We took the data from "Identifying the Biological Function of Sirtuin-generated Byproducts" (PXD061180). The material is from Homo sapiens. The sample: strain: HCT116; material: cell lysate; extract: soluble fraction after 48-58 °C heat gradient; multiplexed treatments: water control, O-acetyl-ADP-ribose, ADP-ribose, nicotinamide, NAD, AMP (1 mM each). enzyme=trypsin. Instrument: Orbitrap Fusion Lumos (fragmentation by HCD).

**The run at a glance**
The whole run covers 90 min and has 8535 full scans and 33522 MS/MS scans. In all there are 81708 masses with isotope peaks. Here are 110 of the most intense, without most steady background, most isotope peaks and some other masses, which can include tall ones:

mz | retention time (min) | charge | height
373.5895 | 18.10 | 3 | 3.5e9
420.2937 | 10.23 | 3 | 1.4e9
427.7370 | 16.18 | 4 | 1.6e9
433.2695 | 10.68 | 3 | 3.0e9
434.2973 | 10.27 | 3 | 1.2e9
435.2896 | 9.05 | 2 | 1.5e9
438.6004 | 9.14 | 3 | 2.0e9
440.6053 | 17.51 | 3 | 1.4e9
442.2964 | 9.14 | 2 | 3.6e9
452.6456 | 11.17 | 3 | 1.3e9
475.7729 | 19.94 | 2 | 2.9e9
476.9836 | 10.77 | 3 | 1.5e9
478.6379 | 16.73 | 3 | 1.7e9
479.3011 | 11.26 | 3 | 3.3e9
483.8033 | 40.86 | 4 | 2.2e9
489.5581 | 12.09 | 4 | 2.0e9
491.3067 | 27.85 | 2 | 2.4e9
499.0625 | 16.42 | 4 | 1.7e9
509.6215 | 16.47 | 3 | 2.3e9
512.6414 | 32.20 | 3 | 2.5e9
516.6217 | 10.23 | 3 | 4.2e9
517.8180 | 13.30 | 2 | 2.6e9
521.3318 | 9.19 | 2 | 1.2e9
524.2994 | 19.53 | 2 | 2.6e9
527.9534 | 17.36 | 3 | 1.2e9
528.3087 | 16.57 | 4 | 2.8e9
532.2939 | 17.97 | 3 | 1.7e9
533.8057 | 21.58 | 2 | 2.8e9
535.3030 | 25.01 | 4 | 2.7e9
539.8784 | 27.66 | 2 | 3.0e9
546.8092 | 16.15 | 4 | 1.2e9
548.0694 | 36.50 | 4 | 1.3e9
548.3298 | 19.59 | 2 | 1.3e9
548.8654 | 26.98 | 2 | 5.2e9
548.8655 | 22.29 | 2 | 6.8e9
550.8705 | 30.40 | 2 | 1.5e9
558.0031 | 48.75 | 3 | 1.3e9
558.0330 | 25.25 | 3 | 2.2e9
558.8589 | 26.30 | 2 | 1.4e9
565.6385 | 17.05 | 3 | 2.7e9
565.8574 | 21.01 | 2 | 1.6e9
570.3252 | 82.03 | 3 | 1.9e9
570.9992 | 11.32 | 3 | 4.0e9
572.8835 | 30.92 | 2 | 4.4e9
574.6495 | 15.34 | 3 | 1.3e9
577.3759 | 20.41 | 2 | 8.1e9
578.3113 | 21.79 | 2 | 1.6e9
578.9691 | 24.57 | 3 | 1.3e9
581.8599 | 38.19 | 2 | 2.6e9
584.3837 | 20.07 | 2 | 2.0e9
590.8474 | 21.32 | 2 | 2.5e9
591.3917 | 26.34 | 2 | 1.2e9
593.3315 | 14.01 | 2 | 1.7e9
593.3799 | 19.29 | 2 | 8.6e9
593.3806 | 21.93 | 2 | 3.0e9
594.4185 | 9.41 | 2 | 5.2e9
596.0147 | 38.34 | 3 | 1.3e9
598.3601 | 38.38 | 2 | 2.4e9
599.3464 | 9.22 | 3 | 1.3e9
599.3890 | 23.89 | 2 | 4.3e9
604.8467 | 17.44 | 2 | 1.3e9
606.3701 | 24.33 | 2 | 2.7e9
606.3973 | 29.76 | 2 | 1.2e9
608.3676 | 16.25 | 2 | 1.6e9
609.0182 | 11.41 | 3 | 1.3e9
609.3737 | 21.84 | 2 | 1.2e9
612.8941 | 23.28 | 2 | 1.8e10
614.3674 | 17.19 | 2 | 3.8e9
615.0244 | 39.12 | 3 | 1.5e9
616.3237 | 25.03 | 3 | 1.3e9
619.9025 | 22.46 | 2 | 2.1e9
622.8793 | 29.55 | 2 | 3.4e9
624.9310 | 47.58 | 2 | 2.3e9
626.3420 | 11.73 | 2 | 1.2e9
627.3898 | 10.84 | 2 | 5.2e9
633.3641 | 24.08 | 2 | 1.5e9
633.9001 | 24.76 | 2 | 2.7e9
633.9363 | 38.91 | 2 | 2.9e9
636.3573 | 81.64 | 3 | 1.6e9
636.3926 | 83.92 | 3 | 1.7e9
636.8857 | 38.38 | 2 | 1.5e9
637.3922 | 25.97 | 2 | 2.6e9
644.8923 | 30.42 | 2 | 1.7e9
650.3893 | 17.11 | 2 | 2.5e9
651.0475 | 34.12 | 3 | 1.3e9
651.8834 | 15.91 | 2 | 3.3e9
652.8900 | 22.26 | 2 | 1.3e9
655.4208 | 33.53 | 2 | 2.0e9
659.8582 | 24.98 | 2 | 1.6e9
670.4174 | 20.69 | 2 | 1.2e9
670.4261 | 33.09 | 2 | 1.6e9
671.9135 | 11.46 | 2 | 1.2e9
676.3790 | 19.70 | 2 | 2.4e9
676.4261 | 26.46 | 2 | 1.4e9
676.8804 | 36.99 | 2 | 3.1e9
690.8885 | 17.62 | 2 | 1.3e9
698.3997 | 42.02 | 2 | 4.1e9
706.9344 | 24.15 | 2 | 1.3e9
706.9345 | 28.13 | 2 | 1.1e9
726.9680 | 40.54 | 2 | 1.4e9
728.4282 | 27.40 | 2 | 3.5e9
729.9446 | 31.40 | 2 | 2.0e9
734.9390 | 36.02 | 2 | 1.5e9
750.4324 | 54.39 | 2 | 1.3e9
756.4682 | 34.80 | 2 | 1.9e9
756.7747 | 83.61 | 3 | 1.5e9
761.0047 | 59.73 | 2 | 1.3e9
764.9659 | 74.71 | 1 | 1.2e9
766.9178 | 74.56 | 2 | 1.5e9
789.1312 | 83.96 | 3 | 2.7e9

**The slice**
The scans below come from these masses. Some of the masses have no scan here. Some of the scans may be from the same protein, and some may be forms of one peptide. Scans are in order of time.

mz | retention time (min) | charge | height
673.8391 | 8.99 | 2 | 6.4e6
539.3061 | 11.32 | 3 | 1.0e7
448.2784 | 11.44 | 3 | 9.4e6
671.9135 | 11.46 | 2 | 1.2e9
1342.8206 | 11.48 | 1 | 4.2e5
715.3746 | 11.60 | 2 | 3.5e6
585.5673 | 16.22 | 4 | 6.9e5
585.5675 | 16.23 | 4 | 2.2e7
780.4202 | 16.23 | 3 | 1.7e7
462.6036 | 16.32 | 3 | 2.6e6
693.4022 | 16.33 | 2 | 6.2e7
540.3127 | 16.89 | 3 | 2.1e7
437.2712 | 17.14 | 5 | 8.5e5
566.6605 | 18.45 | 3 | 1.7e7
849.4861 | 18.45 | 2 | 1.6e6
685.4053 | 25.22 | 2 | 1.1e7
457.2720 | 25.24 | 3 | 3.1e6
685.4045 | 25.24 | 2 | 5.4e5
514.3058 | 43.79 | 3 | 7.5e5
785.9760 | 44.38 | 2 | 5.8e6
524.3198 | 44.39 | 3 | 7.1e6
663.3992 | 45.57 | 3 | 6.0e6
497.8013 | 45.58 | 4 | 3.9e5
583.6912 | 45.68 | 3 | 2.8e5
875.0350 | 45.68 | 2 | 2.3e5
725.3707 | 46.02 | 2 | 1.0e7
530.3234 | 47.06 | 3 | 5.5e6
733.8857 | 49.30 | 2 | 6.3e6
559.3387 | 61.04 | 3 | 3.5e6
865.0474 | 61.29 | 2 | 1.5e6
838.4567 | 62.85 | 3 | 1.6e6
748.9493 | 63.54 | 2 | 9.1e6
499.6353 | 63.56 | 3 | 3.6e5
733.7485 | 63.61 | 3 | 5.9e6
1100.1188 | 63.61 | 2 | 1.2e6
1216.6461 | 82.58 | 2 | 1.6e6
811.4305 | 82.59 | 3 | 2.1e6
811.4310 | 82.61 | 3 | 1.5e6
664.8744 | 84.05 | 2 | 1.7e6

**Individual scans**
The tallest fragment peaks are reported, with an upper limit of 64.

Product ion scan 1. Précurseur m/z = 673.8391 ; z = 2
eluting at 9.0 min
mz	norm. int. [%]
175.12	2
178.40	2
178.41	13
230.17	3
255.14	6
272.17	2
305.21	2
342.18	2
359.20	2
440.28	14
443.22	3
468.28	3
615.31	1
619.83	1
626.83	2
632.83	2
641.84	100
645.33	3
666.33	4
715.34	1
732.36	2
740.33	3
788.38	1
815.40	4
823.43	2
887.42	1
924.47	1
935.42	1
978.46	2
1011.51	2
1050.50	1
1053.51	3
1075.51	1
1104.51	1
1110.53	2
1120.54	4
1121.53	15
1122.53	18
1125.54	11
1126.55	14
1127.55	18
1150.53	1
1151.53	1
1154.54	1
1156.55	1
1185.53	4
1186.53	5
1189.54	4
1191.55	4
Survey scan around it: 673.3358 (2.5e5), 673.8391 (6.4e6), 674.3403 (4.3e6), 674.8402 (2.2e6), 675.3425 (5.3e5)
Fragment assignments: 175.12 [y1 +R] | 272.17 [y2 +P] | 359.20 [y3 +S] | 645.33 [y6 +GQT] | 732.36 [y7 +S] | 468.28 [b1 +[TMTpro]-Y] | 615.31 [b2 +M[Oxidation]] | 887.42 [b5 +SGQ] | 1075.51 [b7 +TS] | 255.14 [y2-NH3] | 342.18 [y3-NH3] | 443.22 [y4-NH3] | 715.34 [y7-NH3] | 815.40 [y8-CH4SO] | 823.43 [b5-CH4SO] | 924.47 [b6-CH4SO] | 1011.51 [b7-CH4SO] | 1154.54 [b8-H2O] | 440.28 [a1] | 641.84 [parent-CH4SO^2+] | 305.21 [whole tag]
First choice: [TMTpro]-YM[Oxidation]SGQTSPR, near certain

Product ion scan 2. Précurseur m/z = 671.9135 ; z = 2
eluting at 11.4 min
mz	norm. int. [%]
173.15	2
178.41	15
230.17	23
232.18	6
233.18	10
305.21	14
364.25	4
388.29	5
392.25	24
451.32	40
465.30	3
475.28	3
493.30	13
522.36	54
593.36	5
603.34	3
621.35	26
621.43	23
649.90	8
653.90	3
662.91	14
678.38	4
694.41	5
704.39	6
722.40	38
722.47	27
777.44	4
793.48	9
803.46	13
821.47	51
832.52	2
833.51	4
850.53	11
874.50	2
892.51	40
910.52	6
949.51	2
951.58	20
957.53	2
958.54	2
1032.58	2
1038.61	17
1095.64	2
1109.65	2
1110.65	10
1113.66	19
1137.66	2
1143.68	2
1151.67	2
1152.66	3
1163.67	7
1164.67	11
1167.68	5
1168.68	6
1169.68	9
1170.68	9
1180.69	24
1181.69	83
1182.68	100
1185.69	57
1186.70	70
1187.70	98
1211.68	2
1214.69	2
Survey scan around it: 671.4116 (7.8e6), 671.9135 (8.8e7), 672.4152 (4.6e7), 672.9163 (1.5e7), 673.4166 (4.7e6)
Fragment assignments: 451.32 [y1 +K[TMTpro]] | 522.36 [y2 +A] | 621.43 [y3 +V] | 722.47 [y4 +T] | 850.53 [y5 +Q] | 951.58 [y6 +T] | 392.25 [b1 +[TMTpro]-S] | 493.30 [b2 +T] | 621.35 [b3 +Q] | 722.40 [b4 +T] | 821.47 [b5 +V] | 892.51 [b6 +A] | 832.52 [y5-H2O] | 833.51 [y5-NH3] | 475.28 [b2-H2O] | 603.34 [b3-H2O] | 704.39 [b4-H2O] | 803.46 [b5-H2O] | 874.50 [b6-H2O] | 364.25 [a1] | 465.30 [a2] | 593.36 [a3] | 694.41 [a4] | 793.48 [a5] | 662.91 [parent-H2O^2+] | 305.21 [whole tag]
First choice: [TMTpro]-STQTVAK[TMTpro], near certain

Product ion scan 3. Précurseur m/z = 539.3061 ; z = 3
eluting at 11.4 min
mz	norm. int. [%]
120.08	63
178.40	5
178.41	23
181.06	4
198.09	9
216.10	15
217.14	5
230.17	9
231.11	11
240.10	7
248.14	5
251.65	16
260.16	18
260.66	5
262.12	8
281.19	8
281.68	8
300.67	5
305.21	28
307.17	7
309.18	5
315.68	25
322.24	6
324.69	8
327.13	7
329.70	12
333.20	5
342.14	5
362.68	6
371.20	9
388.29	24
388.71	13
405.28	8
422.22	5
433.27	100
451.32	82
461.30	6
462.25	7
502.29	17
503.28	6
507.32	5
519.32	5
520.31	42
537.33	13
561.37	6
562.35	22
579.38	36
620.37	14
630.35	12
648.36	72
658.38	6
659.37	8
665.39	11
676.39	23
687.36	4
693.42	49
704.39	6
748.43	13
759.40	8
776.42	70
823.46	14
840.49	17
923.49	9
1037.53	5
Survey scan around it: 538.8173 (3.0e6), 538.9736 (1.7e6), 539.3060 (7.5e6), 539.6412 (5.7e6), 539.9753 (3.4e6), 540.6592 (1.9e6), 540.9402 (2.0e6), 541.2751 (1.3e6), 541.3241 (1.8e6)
Fragment assignments: 451.32 [y1 +K[TMTpro]] | 579.38 [y2 +Q] | 693.42 [y3 +N] | 840.49 [y4 +F] | 433.27 [b1 +[TMTpro]-Q] | 520.31 [b2 +S] | 648.36 [b3 +Q] | 776.42 [b4 +Q] | 923.49 [b5 +F] | 1037.53 [b6 +N] | 561.37 [y2-H2O] | 562.35 [y2-NH3] | 281.68 [y2-NH3^2+] | 676.39 [y3-NH3] | 823.46 [y4-NH3] | 502.29 [b2-H2O] | 503.28 [b2-NH3] | 630.35 [b3-H2O] | 759.40 [b4-NH3] | 405.28 [a1] | 620.37 [a3] | 748.43 [a4] | 198.09 [SQ-H2O internal] | 216.10 [SQ internal] | 262.12 [FN internal] | 120.08 [imm. F] | 305.21 [whole tag]
First choice: [TMTpro]-QSQQFNQK[TMTpro], near certain

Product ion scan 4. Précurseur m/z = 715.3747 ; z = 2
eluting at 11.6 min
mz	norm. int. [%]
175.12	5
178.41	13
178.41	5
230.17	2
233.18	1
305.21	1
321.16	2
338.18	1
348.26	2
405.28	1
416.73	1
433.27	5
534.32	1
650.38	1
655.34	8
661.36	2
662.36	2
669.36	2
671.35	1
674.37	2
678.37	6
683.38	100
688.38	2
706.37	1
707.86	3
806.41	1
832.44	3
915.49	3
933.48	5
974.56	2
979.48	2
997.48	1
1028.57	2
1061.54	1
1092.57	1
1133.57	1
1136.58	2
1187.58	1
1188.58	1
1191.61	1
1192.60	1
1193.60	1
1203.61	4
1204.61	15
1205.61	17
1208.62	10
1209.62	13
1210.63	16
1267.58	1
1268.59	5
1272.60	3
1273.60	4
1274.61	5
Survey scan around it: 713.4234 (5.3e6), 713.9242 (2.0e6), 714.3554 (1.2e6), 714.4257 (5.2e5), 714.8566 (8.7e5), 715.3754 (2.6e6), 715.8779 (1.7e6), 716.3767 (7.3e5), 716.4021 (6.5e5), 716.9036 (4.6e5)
Fragment assignments: 175.12 [y1 +R] | 338.18 [y2 +Y] | 997.48 [y9] | 433.27 [b1 +[TMTpro]-Q] | 534.32 [b2 +T] | 678.37 [b4 +GS] | 979.48 [b7 +PGM[Oxidation]] | 1092.57 [b8 +I] | 321.16 [y2-NH3] | 688.38 [y6-CH4SO] | 933.48 [y9-CH4SO] | 915.49 [b7-CH4SO] | 1028.57 [b8-CH4SO] | 405.28 [a1] | 650.38 [a4] | 683.38 [parent-CH4SO^2+] | 706.37 [parent-H2O^2+] | 305.21 [whole tag]
First choice: [TMTpro]-QTGSPGM[Oxidation]IYR, very likely

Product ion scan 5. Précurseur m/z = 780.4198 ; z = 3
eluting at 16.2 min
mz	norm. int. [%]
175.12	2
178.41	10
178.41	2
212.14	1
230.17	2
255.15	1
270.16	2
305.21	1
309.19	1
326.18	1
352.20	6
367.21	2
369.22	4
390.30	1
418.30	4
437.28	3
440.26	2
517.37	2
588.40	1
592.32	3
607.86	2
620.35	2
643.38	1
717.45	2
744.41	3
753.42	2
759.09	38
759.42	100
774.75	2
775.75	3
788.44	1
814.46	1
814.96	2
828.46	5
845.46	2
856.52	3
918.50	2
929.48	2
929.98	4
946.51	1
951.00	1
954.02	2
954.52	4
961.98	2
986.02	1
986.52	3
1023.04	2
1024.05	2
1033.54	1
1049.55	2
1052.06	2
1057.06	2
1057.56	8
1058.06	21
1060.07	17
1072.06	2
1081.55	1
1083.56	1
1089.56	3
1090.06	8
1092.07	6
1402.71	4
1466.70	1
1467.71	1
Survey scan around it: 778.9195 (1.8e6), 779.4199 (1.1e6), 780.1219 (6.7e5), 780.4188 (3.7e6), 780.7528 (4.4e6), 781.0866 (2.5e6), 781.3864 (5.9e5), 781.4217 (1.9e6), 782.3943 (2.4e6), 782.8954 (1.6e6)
Fragment assignments: 175.12 [y1 +R] | 369.22 [y3 +PP] | 440.26 [y4 +A] | 1466.70 [y15] | 418.30 [b1 +[TMTpro]-I] | 517.37 [b2 +V] | 588.40 [b3 +A] | 717.45 [b4 +E] | 437.28 [b5^2+ +R] | 744.41 [b12^2+] | 828.46 [b14^2+ +PA] | 986.02 [b17^2+ +PM[Oxidation]A] | 255.15 [y2-NH3] | 352.20 [y3-NH3] | 620.35 [y6-CH4SO] | 788.44 [y8-CH4SO] | 845.46 [y9-CH4SO] | 946.51 [y10-CH4SO] | 1033.54 [y11-CH4SO] | 1402.71 [y15-CH4SO] | 856.52 [b5-NH3] | 390.30 [a1] | 759.09 [parent-CH4SO^3+] | 774.75 [parent-NH3^3+] | 305.21 [whole tag] | 759.42 [parent-CH4SO^3+ isotope] | 986.52 [b17^2+ isotope] | 1467.71 [y15 isotope]
First choice: [TMTpro]-IVAERPGTNSTGPAPM[Oxidation]APPR, very likely

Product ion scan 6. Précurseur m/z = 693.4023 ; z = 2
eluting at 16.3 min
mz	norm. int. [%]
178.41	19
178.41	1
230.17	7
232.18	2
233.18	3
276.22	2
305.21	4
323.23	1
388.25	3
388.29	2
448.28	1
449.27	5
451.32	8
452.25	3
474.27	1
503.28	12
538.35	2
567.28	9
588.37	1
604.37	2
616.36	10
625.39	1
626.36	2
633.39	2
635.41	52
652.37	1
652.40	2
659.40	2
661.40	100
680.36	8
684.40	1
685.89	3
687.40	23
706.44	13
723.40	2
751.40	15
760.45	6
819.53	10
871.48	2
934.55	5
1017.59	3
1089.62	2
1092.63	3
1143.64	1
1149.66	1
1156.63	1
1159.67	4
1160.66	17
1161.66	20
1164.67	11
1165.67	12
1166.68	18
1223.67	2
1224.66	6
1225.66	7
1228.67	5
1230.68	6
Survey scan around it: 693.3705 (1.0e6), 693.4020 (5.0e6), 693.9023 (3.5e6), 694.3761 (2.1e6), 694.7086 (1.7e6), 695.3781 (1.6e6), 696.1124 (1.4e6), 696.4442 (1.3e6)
Fragment assignments: 451.32 [y1 +K[TMTpro]] | 538.35 [y2 +S] | 635.41 [y3 +P] | 706.44 [y4 +A] | 819.53 [y5 +L] | 934.55 [y6 +D] | 452.25 [b1 +[TMTpro]-M[Oxidation]] | 567.28 [b2 +D] | 680.36 [b3 +L] | 751.40 [b4 +A] | 503.28 [b2-CH4SO] | 616.36 [b3-CH4SO] | 687.40 [b4-CH4SO] | 871.48 [b6-CH4SO] | 652.37 [a3] | 723.40 [a4] | 661.40 [parent-CH4SO^2+] | 684.40 [parent-H2O^2+] | 305.21 [whole tag]
First choice: [TMTpro]-M[Oxidation]DLAPSK[TMTpro], near certain

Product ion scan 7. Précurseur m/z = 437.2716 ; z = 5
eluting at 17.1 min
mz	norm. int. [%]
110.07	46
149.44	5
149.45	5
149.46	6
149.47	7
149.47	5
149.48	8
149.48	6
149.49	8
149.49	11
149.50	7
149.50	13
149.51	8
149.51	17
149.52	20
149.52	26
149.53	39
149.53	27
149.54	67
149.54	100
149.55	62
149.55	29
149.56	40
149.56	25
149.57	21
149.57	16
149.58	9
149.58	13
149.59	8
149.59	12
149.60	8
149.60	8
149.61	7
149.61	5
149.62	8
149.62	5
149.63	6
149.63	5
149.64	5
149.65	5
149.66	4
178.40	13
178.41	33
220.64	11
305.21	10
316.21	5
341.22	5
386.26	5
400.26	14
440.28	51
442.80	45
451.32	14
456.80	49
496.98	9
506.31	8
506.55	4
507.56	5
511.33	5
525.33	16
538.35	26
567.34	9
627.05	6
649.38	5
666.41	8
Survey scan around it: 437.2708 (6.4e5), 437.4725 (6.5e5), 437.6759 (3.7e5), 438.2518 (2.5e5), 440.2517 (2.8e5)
Fragment assignments: -
First choice: unidentified

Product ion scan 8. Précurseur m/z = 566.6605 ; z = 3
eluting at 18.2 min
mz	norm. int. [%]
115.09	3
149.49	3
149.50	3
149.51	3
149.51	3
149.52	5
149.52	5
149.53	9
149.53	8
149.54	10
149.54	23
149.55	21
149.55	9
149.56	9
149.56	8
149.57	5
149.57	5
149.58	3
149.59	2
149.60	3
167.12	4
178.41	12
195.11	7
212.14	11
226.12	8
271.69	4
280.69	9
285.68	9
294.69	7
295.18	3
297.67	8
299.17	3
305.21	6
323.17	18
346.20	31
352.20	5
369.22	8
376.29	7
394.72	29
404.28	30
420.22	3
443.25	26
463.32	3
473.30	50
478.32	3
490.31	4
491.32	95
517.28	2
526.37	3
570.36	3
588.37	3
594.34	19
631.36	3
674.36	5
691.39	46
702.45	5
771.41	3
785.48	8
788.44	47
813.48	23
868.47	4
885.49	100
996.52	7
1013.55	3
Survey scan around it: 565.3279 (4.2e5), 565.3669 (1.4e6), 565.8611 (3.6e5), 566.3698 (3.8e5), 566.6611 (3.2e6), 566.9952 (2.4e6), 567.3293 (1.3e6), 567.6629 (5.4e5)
Fragment assignments: 369.22 [y3 +PPR] | 594.34 [y5 +PQ] | 297.67 [y5^2+] | 691.39 [y6 +P] | 346.20 [y6^2+] | 788.44 [y7 +P] | 394.72 [y7^2+] | 885.49 [y8 +P] | 443.25 [y8^2+] | 1013.55 [y9 +Q] | 404.28 [b1 +[TMTpro]-V] | 491.32 [b2 +S] | 588.37 [b3 +P] | 813.48 [b5 +PQ] | 352.20 [y3-NH3] | 674.36 [y6-NH3] | 771.41 [y7-NH3] | 868.47 [y8-NH3] | 996.52 [y9-NH3] | 473.30 [b2-H2O] | 570.36 [b3-H2O] | 376.29 [a1] | 463.32 [a2] | 785.48 [a5] | 167.12 [PP-CO internal] | 195.11 [PP internal] | 226.12 [PQ internal] | 323.17 [PPQ internal] | 420.22 [PPQP internal] | 517.28 [PPQPP internal] | 305.21 [whole tag]
First choice: [TMTpro]-VSPPQPPPPQPPR, near certain

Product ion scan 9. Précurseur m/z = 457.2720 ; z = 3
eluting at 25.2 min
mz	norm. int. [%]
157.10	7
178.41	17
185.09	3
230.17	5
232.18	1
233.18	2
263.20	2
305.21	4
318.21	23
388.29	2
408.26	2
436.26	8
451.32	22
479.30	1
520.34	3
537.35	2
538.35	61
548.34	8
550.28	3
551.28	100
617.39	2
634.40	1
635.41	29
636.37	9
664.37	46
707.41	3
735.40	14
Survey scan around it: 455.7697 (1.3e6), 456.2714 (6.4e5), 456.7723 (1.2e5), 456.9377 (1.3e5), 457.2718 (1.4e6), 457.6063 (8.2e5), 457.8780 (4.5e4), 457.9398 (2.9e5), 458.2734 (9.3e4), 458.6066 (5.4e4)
Compared with scan 6, the neutral mass is about 16.00 Da lighter. Recurring here: that scan's y1, y2 and y3. Moved by the same mass: that scan's b1 to 436.26, b2 to 551.28, b3 to 664.37, b4 to 735.40.
Fragment assignments: 451.32 [y1 +K[TMTpro]] | 538.35 [y2 +S] | 635.41 [y3 +P] | 318.21 [y3^2+] | 436.26 [b1 +[TMTpro]-M] | 551.28 [b2 +D] | 664.37 [b3 +L] | 735.40 [b4 +A] | 520.34 [y2-H2O] | 617.39 [y3-H2O] | 408.26 [a1] | 636.37 [a3] | 707.41 [a4] | 157.10 [PS-CO internal] | 185.09 [PS internal] | 305.21 [whole tag]
First choice: [TMTpro]-MDLAPSK[TMTpro], near certain

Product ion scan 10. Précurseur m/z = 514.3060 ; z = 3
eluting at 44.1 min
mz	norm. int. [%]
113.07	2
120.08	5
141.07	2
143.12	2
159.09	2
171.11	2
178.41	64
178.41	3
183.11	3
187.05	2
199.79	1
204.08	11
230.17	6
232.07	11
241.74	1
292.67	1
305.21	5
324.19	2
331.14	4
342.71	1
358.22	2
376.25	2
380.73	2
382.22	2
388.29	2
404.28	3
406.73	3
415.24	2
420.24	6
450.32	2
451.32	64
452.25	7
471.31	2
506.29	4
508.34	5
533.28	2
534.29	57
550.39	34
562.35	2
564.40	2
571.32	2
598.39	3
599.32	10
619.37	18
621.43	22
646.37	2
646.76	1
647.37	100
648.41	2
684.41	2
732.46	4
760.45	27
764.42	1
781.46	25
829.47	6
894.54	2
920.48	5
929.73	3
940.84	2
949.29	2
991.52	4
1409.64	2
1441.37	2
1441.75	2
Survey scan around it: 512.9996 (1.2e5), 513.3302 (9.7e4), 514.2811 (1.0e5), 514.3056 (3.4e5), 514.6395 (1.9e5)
Fragment assignments: 451.32 [y1 +K[TMTpro]] | 550.39 [y2 +V] | 621.43 [y3 +A] | 781.46 [y4 +C[Carbamidomethyl]] | 894.54 [y5 +I] | 420.24 [b1 +[TMTpro]-D] | 534.29 [b2 +N] | 647.37 [b3 +L] | 760.45 [b4 +I] | 920.48 [b5 +C[Carbamidomethyl]] | 991.52 [b6 +A] | 764.42 [y4-NH3] | 506.29 [a2] | 619.37 [a3] | 732.46 [a4] | 143.12 [AV-CO internal] | 171.11 [AV internal] | 204.08 [C[Carbamidomethyl]A-CO internal] | 232.07 [C[Carbamidomethyl]A internal] | 331.14 [C[Carbamidomethyl]AV internal] | 305.21 [whole tag]
First choice: [TMTpro]-DNLIC[Carbamidomethyl]AVK[TMTpro], near certain

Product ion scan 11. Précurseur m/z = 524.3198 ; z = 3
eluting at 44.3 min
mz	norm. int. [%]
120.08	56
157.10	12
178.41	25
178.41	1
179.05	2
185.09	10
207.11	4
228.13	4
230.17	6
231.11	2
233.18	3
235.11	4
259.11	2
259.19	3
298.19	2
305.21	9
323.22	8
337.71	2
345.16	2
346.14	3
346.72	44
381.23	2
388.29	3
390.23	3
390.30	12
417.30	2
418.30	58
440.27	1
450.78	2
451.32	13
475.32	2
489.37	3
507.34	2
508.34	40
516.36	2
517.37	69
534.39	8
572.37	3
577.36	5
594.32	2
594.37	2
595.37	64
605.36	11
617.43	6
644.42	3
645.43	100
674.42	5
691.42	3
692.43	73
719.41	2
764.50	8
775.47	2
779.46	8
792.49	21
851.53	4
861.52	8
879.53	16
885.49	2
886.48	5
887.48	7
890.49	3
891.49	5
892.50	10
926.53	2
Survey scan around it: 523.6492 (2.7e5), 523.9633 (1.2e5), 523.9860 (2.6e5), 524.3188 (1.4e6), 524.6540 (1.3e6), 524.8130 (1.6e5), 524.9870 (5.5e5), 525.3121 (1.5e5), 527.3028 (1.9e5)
Fragment assignments: 451.32 [y1 +K[TMTpro]] | 508.34 [y2 +G] | 595.37 [y3 +S] | 298.19 [y3^2+] | 692.43 [y4 +P] | 346.72 [y4^2+] | 779.46 [y5 +S] | 390.23 [y5^2+] | 926.53 [y6 +F] | 418.30 [b1 +[TMTpro]-I] | 517.37 [b2 +V] | 645.43 [b3 +Q] | 792.49 [b4 +F] | 879.53 [b5 +S] | 577.36 [y3-H2O] | 674.42 [y4-H2O] | 337.71 [y4-H2O^2+] | 381.23 [y5-H2O^2+] | 775.47 [b4-NH3] | 861.52 [b5-H2O] | 390.30 [a1] | 489.37 [a2] | 617.43 [a3] | 764.50 [a4] | 851.53 [a5] | 157.10 [SP-CO internal] | 185.09 [SP internal] | 207.11 [FS-CO internal] | 228.13 [VQ internal] | 235.11 [FS internal] | 120.08 [imm. F] | 305.21 [whole tag]
First choice: [TMTpro]-IVQFSPSGK[TMTpro], near certain

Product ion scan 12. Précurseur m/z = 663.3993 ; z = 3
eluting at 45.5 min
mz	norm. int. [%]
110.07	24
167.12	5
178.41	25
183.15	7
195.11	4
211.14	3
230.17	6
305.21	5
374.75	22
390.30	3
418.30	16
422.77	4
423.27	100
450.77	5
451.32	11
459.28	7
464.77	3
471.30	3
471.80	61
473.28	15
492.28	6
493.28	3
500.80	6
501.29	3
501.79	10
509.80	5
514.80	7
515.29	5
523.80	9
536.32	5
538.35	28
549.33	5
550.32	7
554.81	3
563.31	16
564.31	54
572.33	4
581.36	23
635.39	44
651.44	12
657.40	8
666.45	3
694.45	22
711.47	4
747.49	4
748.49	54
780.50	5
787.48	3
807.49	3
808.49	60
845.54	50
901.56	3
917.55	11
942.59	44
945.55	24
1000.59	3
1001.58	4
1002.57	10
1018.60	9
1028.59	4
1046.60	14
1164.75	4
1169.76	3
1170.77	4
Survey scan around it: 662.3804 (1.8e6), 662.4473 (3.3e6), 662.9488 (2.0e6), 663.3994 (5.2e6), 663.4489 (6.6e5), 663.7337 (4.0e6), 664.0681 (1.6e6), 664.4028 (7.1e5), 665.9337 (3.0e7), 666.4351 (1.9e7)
Fragment assignments: 451.32 [y1 +K[TMTpro]] | 538.35 [y2 +S] | 651.44 [y3 +L] | 748.49 [y4 +P] | 374.75 [y4^2+] | 845.54 [y5 +P] | 423.27 [y5^2+] | 942.59 [y6 +P] | 471.80 [y6^2+] | 418.30 [b1 +[TMTpro]-L] | 581.36 [b2 +Y] | 694.45 [b3 +I] | 808.49 [b4 +N] | 945.55 [b5 +H] | 473.28 [b5^2+] | 1046.60 [b6 +T] | 523.80 [b6^2+] | 572.33 [b7^2+ +P] | 464.77 [b5-NH3^2+] | 1028.59 [b6-H2O] | 514.80 [b6-H2O^2+] | 515.29 [b6-NH3^2+] | 390.30 [a1] | 666.45 [a3] | 780.50 [a4] | 917.55 [a5] | 1018.60 [a6] | 657.40 [parent-H2O^3+] | 167.12 [PP-CO internal] | 183.15 [PL-CO internal] | 195.11 [PP internal] | 211.14 [PL internal] | 492.28 [PPPLS internal] | 110.07 [imm. H] | 305.21 [whole tag]
First choice: [TMTpro]-LYINHTPPPLSK[TMTpro], near certain

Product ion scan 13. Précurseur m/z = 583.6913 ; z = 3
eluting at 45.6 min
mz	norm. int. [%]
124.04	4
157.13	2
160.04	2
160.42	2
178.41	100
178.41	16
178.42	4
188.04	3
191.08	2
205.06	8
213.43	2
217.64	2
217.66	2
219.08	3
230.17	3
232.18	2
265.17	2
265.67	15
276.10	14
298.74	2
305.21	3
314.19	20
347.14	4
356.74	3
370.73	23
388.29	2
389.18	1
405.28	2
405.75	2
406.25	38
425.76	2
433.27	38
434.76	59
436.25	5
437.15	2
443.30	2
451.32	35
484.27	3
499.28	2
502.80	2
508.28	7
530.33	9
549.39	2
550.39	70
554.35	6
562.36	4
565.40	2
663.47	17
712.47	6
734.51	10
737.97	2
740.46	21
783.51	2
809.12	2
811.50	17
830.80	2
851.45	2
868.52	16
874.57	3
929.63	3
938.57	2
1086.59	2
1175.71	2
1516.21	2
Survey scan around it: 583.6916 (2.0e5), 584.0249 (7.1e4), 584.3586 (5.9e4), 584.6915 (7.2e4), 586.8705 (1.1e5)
Fragment assignments: 451.32 [y1 +K[TMTpro]] | 550.39 [y2 +V] | 663.47 [y3 +I] | 734.51 [y4 +A] | 938.57 [y6 +GM[Oxidation]] | 433.27 [b2 +[TMTpro]-GA] | 530.33 [b3 +P] | 740.46 [b5 +PL] | 811.50 [b6 +A] | 868.52 [b7 +G] | 1086.59 [b9 +M[Oxidation]A] | 874.57 [y6-CH4SO] | 405.28 [a2] | 712.47 [a5] | 783.51 [a6] | 562.36 [parent-CH4SO^3+] | 276.10 [AGM[Oxidation] internal] | 347.14 [AGM[Oxidation]A internal] | 389.18 [LAGM[Oxidation] internal] | 436.25 [PPLAG internal] | 305.21 [whole tag]
First choice: [TMTpro]-GAPPLAGM[Oxidation]AIVK[TMTpro], near certain

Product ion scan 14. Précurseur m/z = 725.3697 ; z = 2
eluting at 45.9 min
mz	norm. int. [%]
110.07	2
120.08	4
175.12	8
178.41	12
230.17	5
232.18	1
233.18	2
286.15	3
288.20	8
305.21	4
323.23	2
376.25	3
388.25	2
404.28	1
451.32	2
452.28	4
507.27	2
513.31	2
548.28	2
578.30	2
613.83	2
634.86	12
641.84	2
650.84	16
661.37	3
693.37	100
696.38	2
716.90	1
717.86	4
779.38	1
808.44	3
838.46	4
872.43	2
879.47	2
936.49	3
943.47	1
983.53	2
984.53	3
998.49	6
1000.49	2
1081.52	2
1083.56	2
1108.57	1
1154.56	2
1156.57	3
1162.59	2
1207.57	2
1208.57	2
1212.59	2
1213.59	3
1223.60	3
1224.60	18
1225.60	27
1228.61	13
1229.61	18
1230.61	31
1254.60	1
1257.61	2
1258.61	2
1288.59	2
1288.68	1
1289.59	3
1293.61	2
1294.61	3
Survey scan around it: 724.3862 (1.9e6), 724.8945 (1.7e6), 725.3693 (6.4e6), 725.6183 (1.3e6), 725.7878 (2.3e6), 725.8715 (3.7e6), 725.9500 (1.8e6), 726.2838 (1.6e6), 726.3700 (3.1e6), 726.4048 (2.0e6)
Fragment assignments: 175.12 [y1 +R] | 507.27 [y4 +GFQ] | 578.30 [y5 +A] | 838.46 [y7 +LF] | 998.49 [y8 +C[Carbamidomethyl]] | 872.43 [b4] | 943.47 [b5 +A] | 1000.49 [b6 +G] | 286.15 [y2-NH3] | 548.28 [b2-CH4SO] | 661.37 [b3-CH4SO] | 808.44 [b4-CH4SO] | 879.47 [b5-CH4SO] | 936.49 [b6-CH4SO] | 1083.56 [b7-CH4SO] | 1257.61 [b8-H2O] | 693.37 [parent-CH4SO^2+] | 120.08 [imm. F] | 305.21 [whole tag] | 1258.61 [b8-H2O isotope]
First choice: [TMTpro]-M[Oxidation]C[Carbamidomethyl]LFAGFQR, very likely

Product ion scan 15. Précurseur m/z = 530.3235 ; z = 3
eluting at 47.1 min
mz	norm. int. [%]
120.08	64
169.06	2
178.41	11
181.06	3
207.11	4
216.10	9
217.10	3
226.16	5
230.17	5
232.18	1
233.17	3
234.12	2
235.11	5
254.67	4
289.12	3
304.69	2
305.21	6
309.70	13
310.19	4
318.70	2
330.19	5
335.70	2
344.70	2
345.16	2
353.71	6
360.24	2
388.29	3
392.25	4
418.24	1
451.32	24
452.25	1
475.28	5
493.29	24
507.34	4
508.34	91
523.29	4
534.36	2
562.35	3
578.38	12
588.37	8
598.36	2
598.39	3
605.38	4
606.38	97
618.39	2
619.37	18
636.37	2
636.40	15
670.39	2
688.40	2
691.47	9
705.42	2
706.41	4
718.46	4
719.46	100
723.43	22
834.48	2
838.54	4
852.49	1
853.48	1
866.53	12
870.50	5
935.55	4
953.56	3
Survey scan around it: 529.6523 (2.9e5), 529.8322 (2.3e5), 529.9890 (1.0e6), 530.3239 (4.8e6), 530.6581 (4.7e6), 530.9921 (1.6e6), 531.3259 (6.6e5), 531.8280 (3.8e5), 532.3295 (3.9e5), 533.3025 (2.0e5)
Fragment assignments: 451.32 [y1 +K[TMTpro]] | 226.16 [y1^2+] | 508.34 [y2 +G] | 254.67 [y2^2+] | 636.40 [y3 +Q] | 318.70 [y3^2+] | 723.43 [y4 +S] | 870.50 [y5 +F] | 392.25 [b1 +[TMTpro]-S] | 493.29 [b2 +T] | 606.38 [b3 +L] | 719.46 [b4 +L] | 866.53 [b5 +F] | 953.56 [b6 +S] | 618.39 [y3-H2O] | 619.37 [y3-NH3] | 310.19 [y3-NH3^2+] | 705.42 [y4-H2O] | 706.41 [y4-NH3] | 353.71 [y4-NH3^2+] | 852.49 [y5-H2O] | 853.48 [y5-NH3] | 475.28 [b2-H2O] | 588.37 [b3-H2O] | 935.55 [b6-H2O] | 578.38 [a3] | 691.47 [a4] | 838.54 [a5] | 207.11 [FS-CO internal] | 216.10 [SQ internal] | 217.10 [FS-H2O internal] | 235.11 [FS internal] | 120.08 [imm. F] | 305.21 [whole tag]
First choice: [TMTpro]-STLLFSQGK[TMTpro], near certain

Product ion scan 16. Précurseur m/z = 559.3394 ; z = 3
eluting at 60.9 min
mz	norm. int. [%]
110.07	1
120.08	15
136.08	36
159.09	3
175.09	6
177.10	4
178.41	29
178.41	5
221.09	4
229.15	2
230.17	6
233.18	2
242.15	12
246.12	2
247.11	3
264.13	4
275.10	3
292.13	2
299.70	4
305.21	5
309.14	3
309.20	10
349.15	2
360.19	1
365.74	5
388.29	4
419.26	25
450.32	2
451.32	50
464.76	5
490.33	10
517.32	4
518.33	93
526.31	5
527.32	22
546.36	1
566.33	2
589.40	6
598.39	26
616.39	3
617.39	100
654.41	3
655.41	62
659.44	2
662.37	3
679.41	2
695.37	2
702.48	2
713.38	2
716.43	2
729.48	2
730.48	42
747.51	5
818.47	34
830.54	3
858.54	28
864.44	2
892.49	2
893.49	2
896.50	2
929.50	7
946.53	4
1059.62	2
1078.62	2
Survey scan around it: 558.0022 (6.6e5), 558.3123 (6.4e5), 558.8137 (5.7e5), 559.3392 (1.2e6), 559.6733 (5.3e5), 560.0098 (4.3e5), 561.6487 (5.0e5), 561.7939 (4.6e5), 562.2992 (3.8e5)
Fragment assignments: 451.32 [y1 +K[TMTpro]] | 598.39 [y2 +F] | 299.70 [y2^2+] | 655.41 [y3 +G] | 818.47 [y4 +Y] | 946.53 [y5 +Q] | 1059.62 [y6 +L] | 419.26 [b1 +[TMTpro]-N] | 518.33 [b2 +V] | 617.39 [b3 +V] | 730.48 [b4 +L] | 858.54 [b5 +Q] | 1078.62 [b7 +YG] | 929.50 [y5-NH3] | 490.33 [a2] | 589.40 [a3] | 702.48 [a4] | 830.54 [a5] | 221.09 [YG internal] | 242.15 [LQ internal] | 264.13 [QY-CO internal] | 292.13 [QY internal] | 349.15 [QYG internal] | 120.08 [imm. F] | 136.08 [imm. Y] | 305.21 [whole tag]
First choice: [TMTpro]-NVVLQYGFK[TMTpro], near certain

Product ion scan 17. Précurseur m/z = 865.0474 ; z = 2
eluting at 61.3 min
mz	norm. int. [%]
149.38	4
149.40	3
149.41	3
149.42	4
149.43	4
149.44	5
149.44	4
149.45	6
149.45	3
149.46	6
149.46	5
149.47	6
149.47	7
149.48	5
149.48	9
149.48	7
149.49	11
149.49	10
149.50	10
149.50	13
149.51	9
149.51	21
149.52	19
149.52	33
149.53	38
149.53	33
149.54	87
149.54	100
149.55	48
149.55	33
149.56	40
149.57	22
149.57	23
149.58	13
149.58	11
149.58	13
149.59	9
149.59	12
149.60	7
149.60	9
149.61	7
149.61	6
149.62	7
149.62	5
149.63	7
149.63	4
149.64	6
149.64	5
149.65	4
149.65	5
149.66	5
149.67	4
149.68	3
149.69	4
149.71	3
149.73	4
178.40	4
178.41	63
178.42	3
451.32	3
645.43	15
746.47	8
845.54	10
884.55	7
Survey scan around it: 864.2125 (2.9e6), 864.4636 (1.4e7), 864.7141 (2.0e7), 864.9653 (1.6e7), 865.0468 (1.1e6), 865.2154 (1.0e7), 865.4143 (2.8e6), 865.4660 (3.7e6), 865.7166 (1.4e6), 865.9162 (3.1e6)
Fragment assignments: -
First choice: no peptide assigned

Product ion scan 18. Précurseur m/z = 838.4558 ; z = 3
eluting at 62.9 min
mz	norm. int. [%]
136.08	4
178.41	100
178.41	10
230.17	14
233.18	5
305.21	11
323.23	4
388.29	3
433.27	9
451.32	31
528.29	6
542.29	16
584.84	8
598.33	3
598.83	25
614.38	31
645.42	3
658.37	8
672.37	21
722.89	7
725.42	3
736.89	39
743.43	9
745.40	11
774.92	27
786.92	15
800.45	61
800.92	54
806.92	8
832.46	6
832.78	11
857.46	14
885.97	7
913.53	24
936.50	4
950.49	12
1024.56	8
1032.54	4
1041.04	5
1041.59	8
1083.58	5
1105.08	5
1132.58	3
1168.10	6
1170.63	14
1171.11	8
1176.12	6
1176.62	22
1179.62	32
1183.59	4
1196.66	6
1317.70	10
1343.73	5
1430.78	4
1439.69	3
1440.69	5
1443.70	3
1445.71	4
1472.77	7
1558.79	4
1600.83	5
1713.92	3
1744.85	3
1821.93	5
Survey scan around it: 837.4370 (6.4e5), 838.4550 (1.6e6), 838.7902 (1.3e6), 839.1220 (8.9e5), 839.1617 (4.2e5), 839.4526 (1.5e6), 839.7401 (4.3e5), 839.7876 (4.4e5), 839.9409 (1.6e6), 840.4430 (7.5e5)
Fragment assignments: -
First choice: no peptide assigned

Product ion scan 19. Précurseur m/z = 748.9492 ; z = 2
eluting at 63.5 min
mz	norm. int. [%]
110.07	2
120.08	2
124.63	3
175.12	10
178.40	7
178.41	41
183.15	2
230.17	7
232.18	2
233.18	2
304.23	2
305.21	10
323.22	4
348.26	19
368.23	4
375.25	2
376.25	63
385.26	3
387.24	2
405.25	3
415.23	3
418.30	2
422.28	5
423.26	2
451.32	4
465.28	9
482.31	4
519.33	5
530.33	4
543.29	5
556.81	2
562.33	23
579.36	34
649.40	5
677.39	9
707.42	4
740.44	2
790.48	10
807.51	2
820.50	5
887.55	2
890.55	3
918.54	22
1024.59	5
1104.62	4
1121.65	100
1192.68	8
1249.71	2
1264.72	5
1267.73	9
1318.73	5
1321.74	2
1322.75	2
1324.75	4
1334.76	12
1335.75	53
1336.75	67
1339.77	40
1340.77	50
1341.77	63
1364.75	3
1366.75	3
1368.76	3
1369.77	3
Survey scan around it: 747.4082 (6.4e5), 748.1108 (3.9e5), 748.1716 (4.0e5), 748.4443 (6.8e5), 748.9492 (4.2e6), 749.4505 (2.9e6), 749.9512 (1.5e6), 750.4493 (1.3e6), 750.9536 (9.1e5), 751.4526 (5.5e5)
Fragment assignments: 175.12 [y1 +R] | 385.26 [y3 +PL] | 482.31 [y4 +P] | 579.36 [y5 +P] | 707.42 [y6 +Q] | 820.50 [y7 +L] | 1024.59 [y9 +GF] | 1121.65 [y10 +P] | 376.25 [b1 +[TMTpro]-A] | 530.33 [b3 +PG] | 677.39 [b4 +F] | 790.48 [b5 +L] | 918.54 [b6 +Q] | 368.23 [y3-NH3] | 465.28 [y4-NH3] | 562.33 [y5-NH3] | 1104.62 [y10-NH3] | 348.26 [a1] | 649.40 [a4] | 890.55 [a6] | 740.44 [parent-NH3^2+] | 405.25 [PPPL internal] | 415.23 [PGFL internal] | 543.29 [PGFLQ internal] | 120.08 [imm. F] | 305.21 [whole tag]
First choice: [TMTpro]-APGFLQPPPLR, near certain

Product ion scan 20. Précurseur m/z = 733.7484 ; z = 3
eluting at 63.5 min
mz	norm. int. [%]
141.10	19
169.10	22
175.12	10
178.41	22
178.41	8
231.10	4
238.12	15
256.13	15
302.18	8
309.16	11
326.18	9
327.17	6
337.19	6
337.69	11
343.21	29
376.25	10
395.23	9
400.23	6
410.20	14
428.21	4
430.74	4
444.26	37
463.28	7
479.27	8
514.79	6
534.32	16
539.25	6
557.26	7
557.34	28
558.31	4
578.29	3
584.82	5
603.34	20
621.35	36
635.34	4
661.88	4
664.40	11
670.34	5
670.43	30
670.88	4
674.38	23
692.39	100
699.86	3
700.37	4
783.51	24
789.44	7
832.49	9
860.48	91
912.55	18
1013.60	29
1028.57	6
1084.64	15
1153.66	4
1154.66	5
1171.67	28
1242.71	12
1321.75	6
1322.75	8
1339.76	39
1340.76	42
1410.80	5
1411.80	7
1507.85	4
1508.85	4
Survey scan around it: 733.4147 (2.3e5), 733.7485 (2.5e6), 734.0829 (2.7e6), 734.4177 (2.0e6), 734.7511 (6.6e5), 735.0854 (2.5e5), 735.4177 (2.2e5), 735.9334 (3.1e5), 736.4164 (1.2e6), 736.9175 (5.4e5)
Fragment assignments: 175.12 [y1 +R] | 343.21 [y3 +PA] | 444.26 [y4 +T] | 557.34 [y5 +L] | 670.43 [y6 +L] | 783.51 [y7 +I] | 912.55 [y8 +E] | 1013.60 [y9 +T] | 1084.64 [y10 +A] | 1171.67 [y11 +S] | 1242.71 [y12 +A] | 1339.76 [y13 +P] | 1410.80 [y14 +A] | 1507.85 [y15 +P] | 376.25 [b1 +[TMTpro]-A] | 463.28 [b2 +S] | 534.32 [b3 +A] | 621.35 [b4 +S] | 692.39 [b5 +A] | 789.44 [b6 +P] | 860.48 [b7 +A] | 1028.57 [b9 +PA] | 326.18 [y3-NH3] | 1153.66 [y11-H2O] | 1321.75 [y13-H2O] | 603.34 [b4-H2O] | 674.38 [b5-H2O] | 664.40 [a5] | 832.49 [a7] | 141.10 [AP-CO internal] | 169.10 [AP internal] | 231.10 [TE internal] | 238.12 [SAP-H2O internal] | 256.13 [SAP internal] | 327.17 [ASAP internal] | 337.19 [APAP internal] | 428.21 [PASAT internal] | 557.26 [PASATE internal] | 1154.66 [y11-H2O isotope] | 1322.75 [y13-H2O isotope] | 1340.76 [y13 isotope] | 1411.80 [y14 isotope] | 1508.85 [y15 isotope]
First choice: [TMTpro]-ASASAPAPASATEILLTPAR, near certain

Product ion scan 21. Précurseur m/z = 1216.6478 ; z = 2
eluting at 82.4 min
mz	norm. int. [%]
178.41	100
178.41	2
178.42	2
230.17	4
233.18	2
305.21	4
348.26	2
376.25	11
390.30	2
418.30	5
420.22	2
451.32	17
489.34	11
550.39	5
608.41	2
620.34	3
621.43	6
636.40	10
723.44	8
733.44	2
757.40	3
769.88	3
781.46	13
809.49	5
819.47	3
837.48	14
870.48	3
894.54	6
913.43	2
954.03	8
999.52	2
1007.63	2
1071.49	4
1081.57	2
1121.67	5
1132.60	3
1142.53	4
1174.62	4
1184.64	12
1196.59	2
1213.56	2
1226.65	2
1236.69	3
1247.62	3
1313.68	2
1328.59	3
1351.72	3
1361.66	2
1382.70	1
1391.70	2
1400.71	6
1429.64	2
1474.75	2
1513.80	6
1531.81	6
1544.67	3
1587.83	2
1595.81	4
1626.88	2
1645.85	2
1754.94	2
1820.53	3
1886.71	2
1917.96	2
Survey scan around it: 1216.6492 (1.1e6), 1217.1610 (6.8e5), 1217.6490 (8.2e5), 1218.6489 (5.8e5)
Against scan 10, the neutral mass is about 891.38 Da heavier. Recurring here: that scan's y1, y2, y3, y4 and y5.
Fragment assignments: 451.32 [y1 +K[TMTpro]] | 550.39 [y2 +V] | 621.43 [y3 +A] | 781.46 [y4 +C[Carbamidomethyl]] | 894.54 [y5 +I] | 1007.63 [y6 +L] | 1121.67 [y7 +N] | 1236.69 [y8 +D] | 1351.72 [y9 +D] | 1595.81 [y11 +PM[Oxidation]] | 376.25 [b1 +[TMTpro]-A] | 489.34 [b2 +L] | 636.40 [b3 +F] | 723.44 [b4 +S] | 837.48 [b5 +N] | 1081.57 [b7 +PM[Oxidation]] | 1196.59 [b8 +D] | 1531.81 [y11-CH4SO] | 1645.85 [y12-CH4SO] | 819.47 [b5-H2O] | 1132.60 [b8-CH4SO] | 1247.62 [b9-CH4SO] | 1361.66 [b10-CH4SO] | 1474.75 [b11-CH4SO] | 1587.83 [b12-CH4SO] | 1917.96 [b15-CH4SO] | 348.26 [a1] | 608.41 [a3] | 809.49 [a5] | 1184.64 [parent-CH4SO^2+] | 305.21 [whole tag]
First choice: [TMTpro]-ALFSNPM[Oxidation]DDNLIC[Carbamidomethyl]AVK[TMTpro], very likely

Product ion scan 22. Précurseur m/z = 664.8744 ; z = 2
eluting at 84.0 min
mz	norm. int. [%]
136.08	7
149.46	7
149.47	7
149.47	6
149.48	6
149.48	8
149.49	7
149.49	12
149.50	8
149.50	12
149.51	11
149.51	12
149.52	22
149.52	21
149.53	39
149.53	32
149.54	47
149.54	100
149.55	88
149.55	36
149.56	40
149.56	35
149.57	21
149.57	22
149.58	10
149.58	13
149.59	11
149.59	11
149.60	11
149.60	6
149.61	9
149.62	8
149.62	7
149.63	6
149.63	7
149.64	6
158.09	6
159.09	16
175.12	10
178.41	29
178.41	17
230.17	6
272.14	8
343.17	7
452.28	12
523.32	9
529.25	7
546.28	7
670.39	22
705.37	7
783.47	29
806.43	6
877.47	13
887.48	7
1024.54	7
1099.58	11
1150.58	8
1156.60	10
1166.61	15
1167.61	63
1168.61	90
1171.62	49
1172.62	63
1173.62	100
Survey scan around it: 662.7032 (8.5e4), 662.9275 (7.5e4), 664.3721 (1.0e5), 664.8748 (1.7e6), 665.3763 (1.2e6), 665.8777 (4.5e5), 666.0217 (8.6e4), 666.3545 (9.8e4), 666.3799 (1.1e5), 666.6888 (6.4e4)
Fragment assignments: 175.12 [y1 +R] | 546.28 [y5] | 806.43 [y7 +FL] | 877.47 [y8 +A] | 452.28 [b1 +[TMTpro]-F] | 523.32 [b2 +A] | 670.39 [b3 +F] | 783.47 [b4 +L] | 158.09 [y1-NH3] | 272.14 [y3-NH3] | 343.17 [y4-NH3] | 529.25 [y5-NH3] | 159.09 [imm. W]
First choice: [TMTpro]-FAFLWAGGR, likely

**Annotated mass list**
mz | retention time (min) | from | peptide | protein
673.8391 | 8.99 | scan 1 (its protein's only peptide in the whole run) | [TMTpro]-YM[Oxidation]SGQTSPR | RABGEF1 (rests on one peptide)
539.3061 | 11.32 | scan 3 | [TMTpro]-QSQQFNQK[TMTpro] | THOC2
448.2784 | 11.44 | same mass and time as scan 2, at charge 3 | [TMTpro]-STQTVAK[TMTpro] | MAP4
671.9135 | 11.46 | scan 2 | [TMTpro]-STQTVAK[TMTpro] | MAP4
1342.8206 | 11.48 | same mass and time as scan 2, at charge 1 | [TMTpro]-STQTVAK[TMTpro] | MAP4
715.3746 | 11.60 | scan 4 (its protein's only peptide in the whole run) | [TMTpro]-QTGSPGM[Oxidation]IYR | KCNAB2 (rests on one peptide)
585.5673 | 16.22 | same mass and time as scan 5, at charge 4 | [TMTpro]-IVAERPGTNSTGPAPM[Oxidation]APPR | TRIM28
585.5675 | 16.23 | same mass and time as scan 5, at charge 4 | [TMTpro]-IVAERPGTNSTGPAPM[Oxidation]APPR | TRIM28
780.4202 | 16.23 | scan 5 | [TMTpro]-IVAERPGTNSTGPAPM[Oxidation]APPR | TRIM28
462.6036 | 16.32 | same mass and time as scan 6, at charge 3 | [TMTpro]-M[Oxidation]DLAPSK[TMTpro] | MAP4
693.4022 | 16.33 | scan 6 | [TMTpro]-M[Oxidation]DLAPSK[TMTpro] | MAP4
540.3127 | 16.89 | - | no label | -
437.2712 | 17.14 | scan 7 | no label | -
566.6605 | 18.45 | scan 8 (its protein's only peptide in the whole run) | [TMTpro]-VSPPQPPPPQPPR | SF1 (rests on one peptide)
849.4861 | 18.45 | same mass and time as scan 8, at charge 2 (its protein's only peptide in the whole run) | [TMTpro]-VSPPQPPPPQPPR | SF1 (rests on one peptide)
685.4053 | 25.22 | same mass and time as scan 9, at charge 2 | [TMTpro]-MDLAPSK[TMTpro] | MAP4
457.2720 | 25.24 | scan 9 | [TMTpro]-MDLAPSK[TMTpro] | MAP4
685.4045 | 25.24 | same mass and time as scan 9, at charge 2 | [TMTpro]-MDLAPSK[TMTpro] | MAP4
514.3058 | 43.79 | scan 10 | [TMTpro]-DNLIC[Carbamidomethyl]AVK[TMTpro] | PAIP1
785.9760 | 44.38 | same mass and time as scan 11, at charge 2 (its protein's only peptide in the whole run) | [TMTpro]-IVQFSPSGK[TMTpro] | PAM (rests on one peptide)
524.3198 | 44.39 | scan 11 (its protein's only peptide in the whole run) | [TMTpro]-IVQFSPSGK[TMTpro] | PAM (rests on one peptide)
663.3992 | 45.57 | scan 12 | [TMTpro]-LYINHTPPPLSK[TMTpro] | THOC2
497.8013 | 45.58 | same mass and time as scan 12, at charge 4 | [TMTpro]-LYINHTPPPLSK[TMTpro] | THOC2
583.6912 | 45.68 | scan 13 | [TMTpro]-GAPPLAGM[Oxidation]AIVK[TMTpro] | TRIM28
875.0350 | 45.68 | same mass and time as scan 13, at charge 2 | [TMTpro]-GAPPLAGM[Oxidation]AIVK[TMTpro] | TRIM28
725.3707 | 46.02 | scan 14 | [TMTpro]-M[Oxidation]C[Carbamidomethyl]LFAGFQR | HNRNPU
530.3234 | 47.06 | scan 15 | [TMTpro]-STLLFSQGK[TMTpro] | GTF3C3
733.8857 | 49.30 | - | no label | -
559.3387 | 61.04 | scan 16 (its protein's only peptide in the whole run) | [TMTpro]-NVVLQYGFK[TMTpro] | CARNMT1 (rests on one peptide)
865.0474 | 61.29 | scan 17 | no label | -
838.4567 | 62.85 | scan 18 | no label | -
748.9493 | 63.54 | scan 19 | [TMTpro]-APGFLQPPPLR | PAIP1
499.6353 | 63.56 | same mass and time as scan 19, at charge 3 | [TMTpro]-APGFLQPPPLR | PAIP1
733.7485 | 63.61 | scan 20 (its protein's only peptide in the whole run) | [TMTpro]-ASASAPAPASATEILLTPAR | ITM2C (rests on one peptide)
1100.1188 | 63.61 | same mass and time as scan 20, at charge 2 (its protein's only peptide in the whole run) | [TMTpro]-ASASAPAPASATEILLTPAR | ITM2C (rests on one peptide)
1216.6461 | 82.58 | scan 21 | [TMTpro]-ALFSNPM[Oxidation]DDNLIC[Carbamidomethyl]AVK[TMTpro] | PAIP1
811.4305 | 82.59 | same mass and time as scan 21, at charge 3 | [TMTpro]-ALFSNPM[Oxidation]DDNLIC[Carbamidomethyl]AVK[TMTpro] | PAIP1
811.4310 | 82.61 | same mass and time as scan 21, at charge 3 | [TMTpro]-ALFSNPM[Oxidation]DDNLIC[Carbamidomethyl]AVK[TMTpro] | PAIP1
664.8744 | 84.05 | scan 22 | [TMTpro]-FAFLWAGGR (uncertain) | HNRNPU, if the peptide is right

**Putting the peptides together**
- Scans 2, 6 and 9: 2 peptides of Microtubule-associated protein 4 (MAP4, P27816). These scans cover residues 362-368 and 803-809 of its 1152 residues.
- Scans 3 and 12: 2 peptides of THO complex subunit 2 (THOC2, Q8NI27). These scans cover residues 140-147 and 1438-1449 of its 1593 residues.
- Scans 5 and 13: 2 peptides of Transcription intermediary factor 1-beta (TRIM28, Q13263). These scans cover residues 408-427 and 543-554 of its 835 residues.
- Scans 10, 19 and 21: 3 peptides of Polyadenylate-binding protein-interacting protein 1 (PAIP1, Q9H074). These scans cover residues 50-60 and 306-321 of its 479 residues.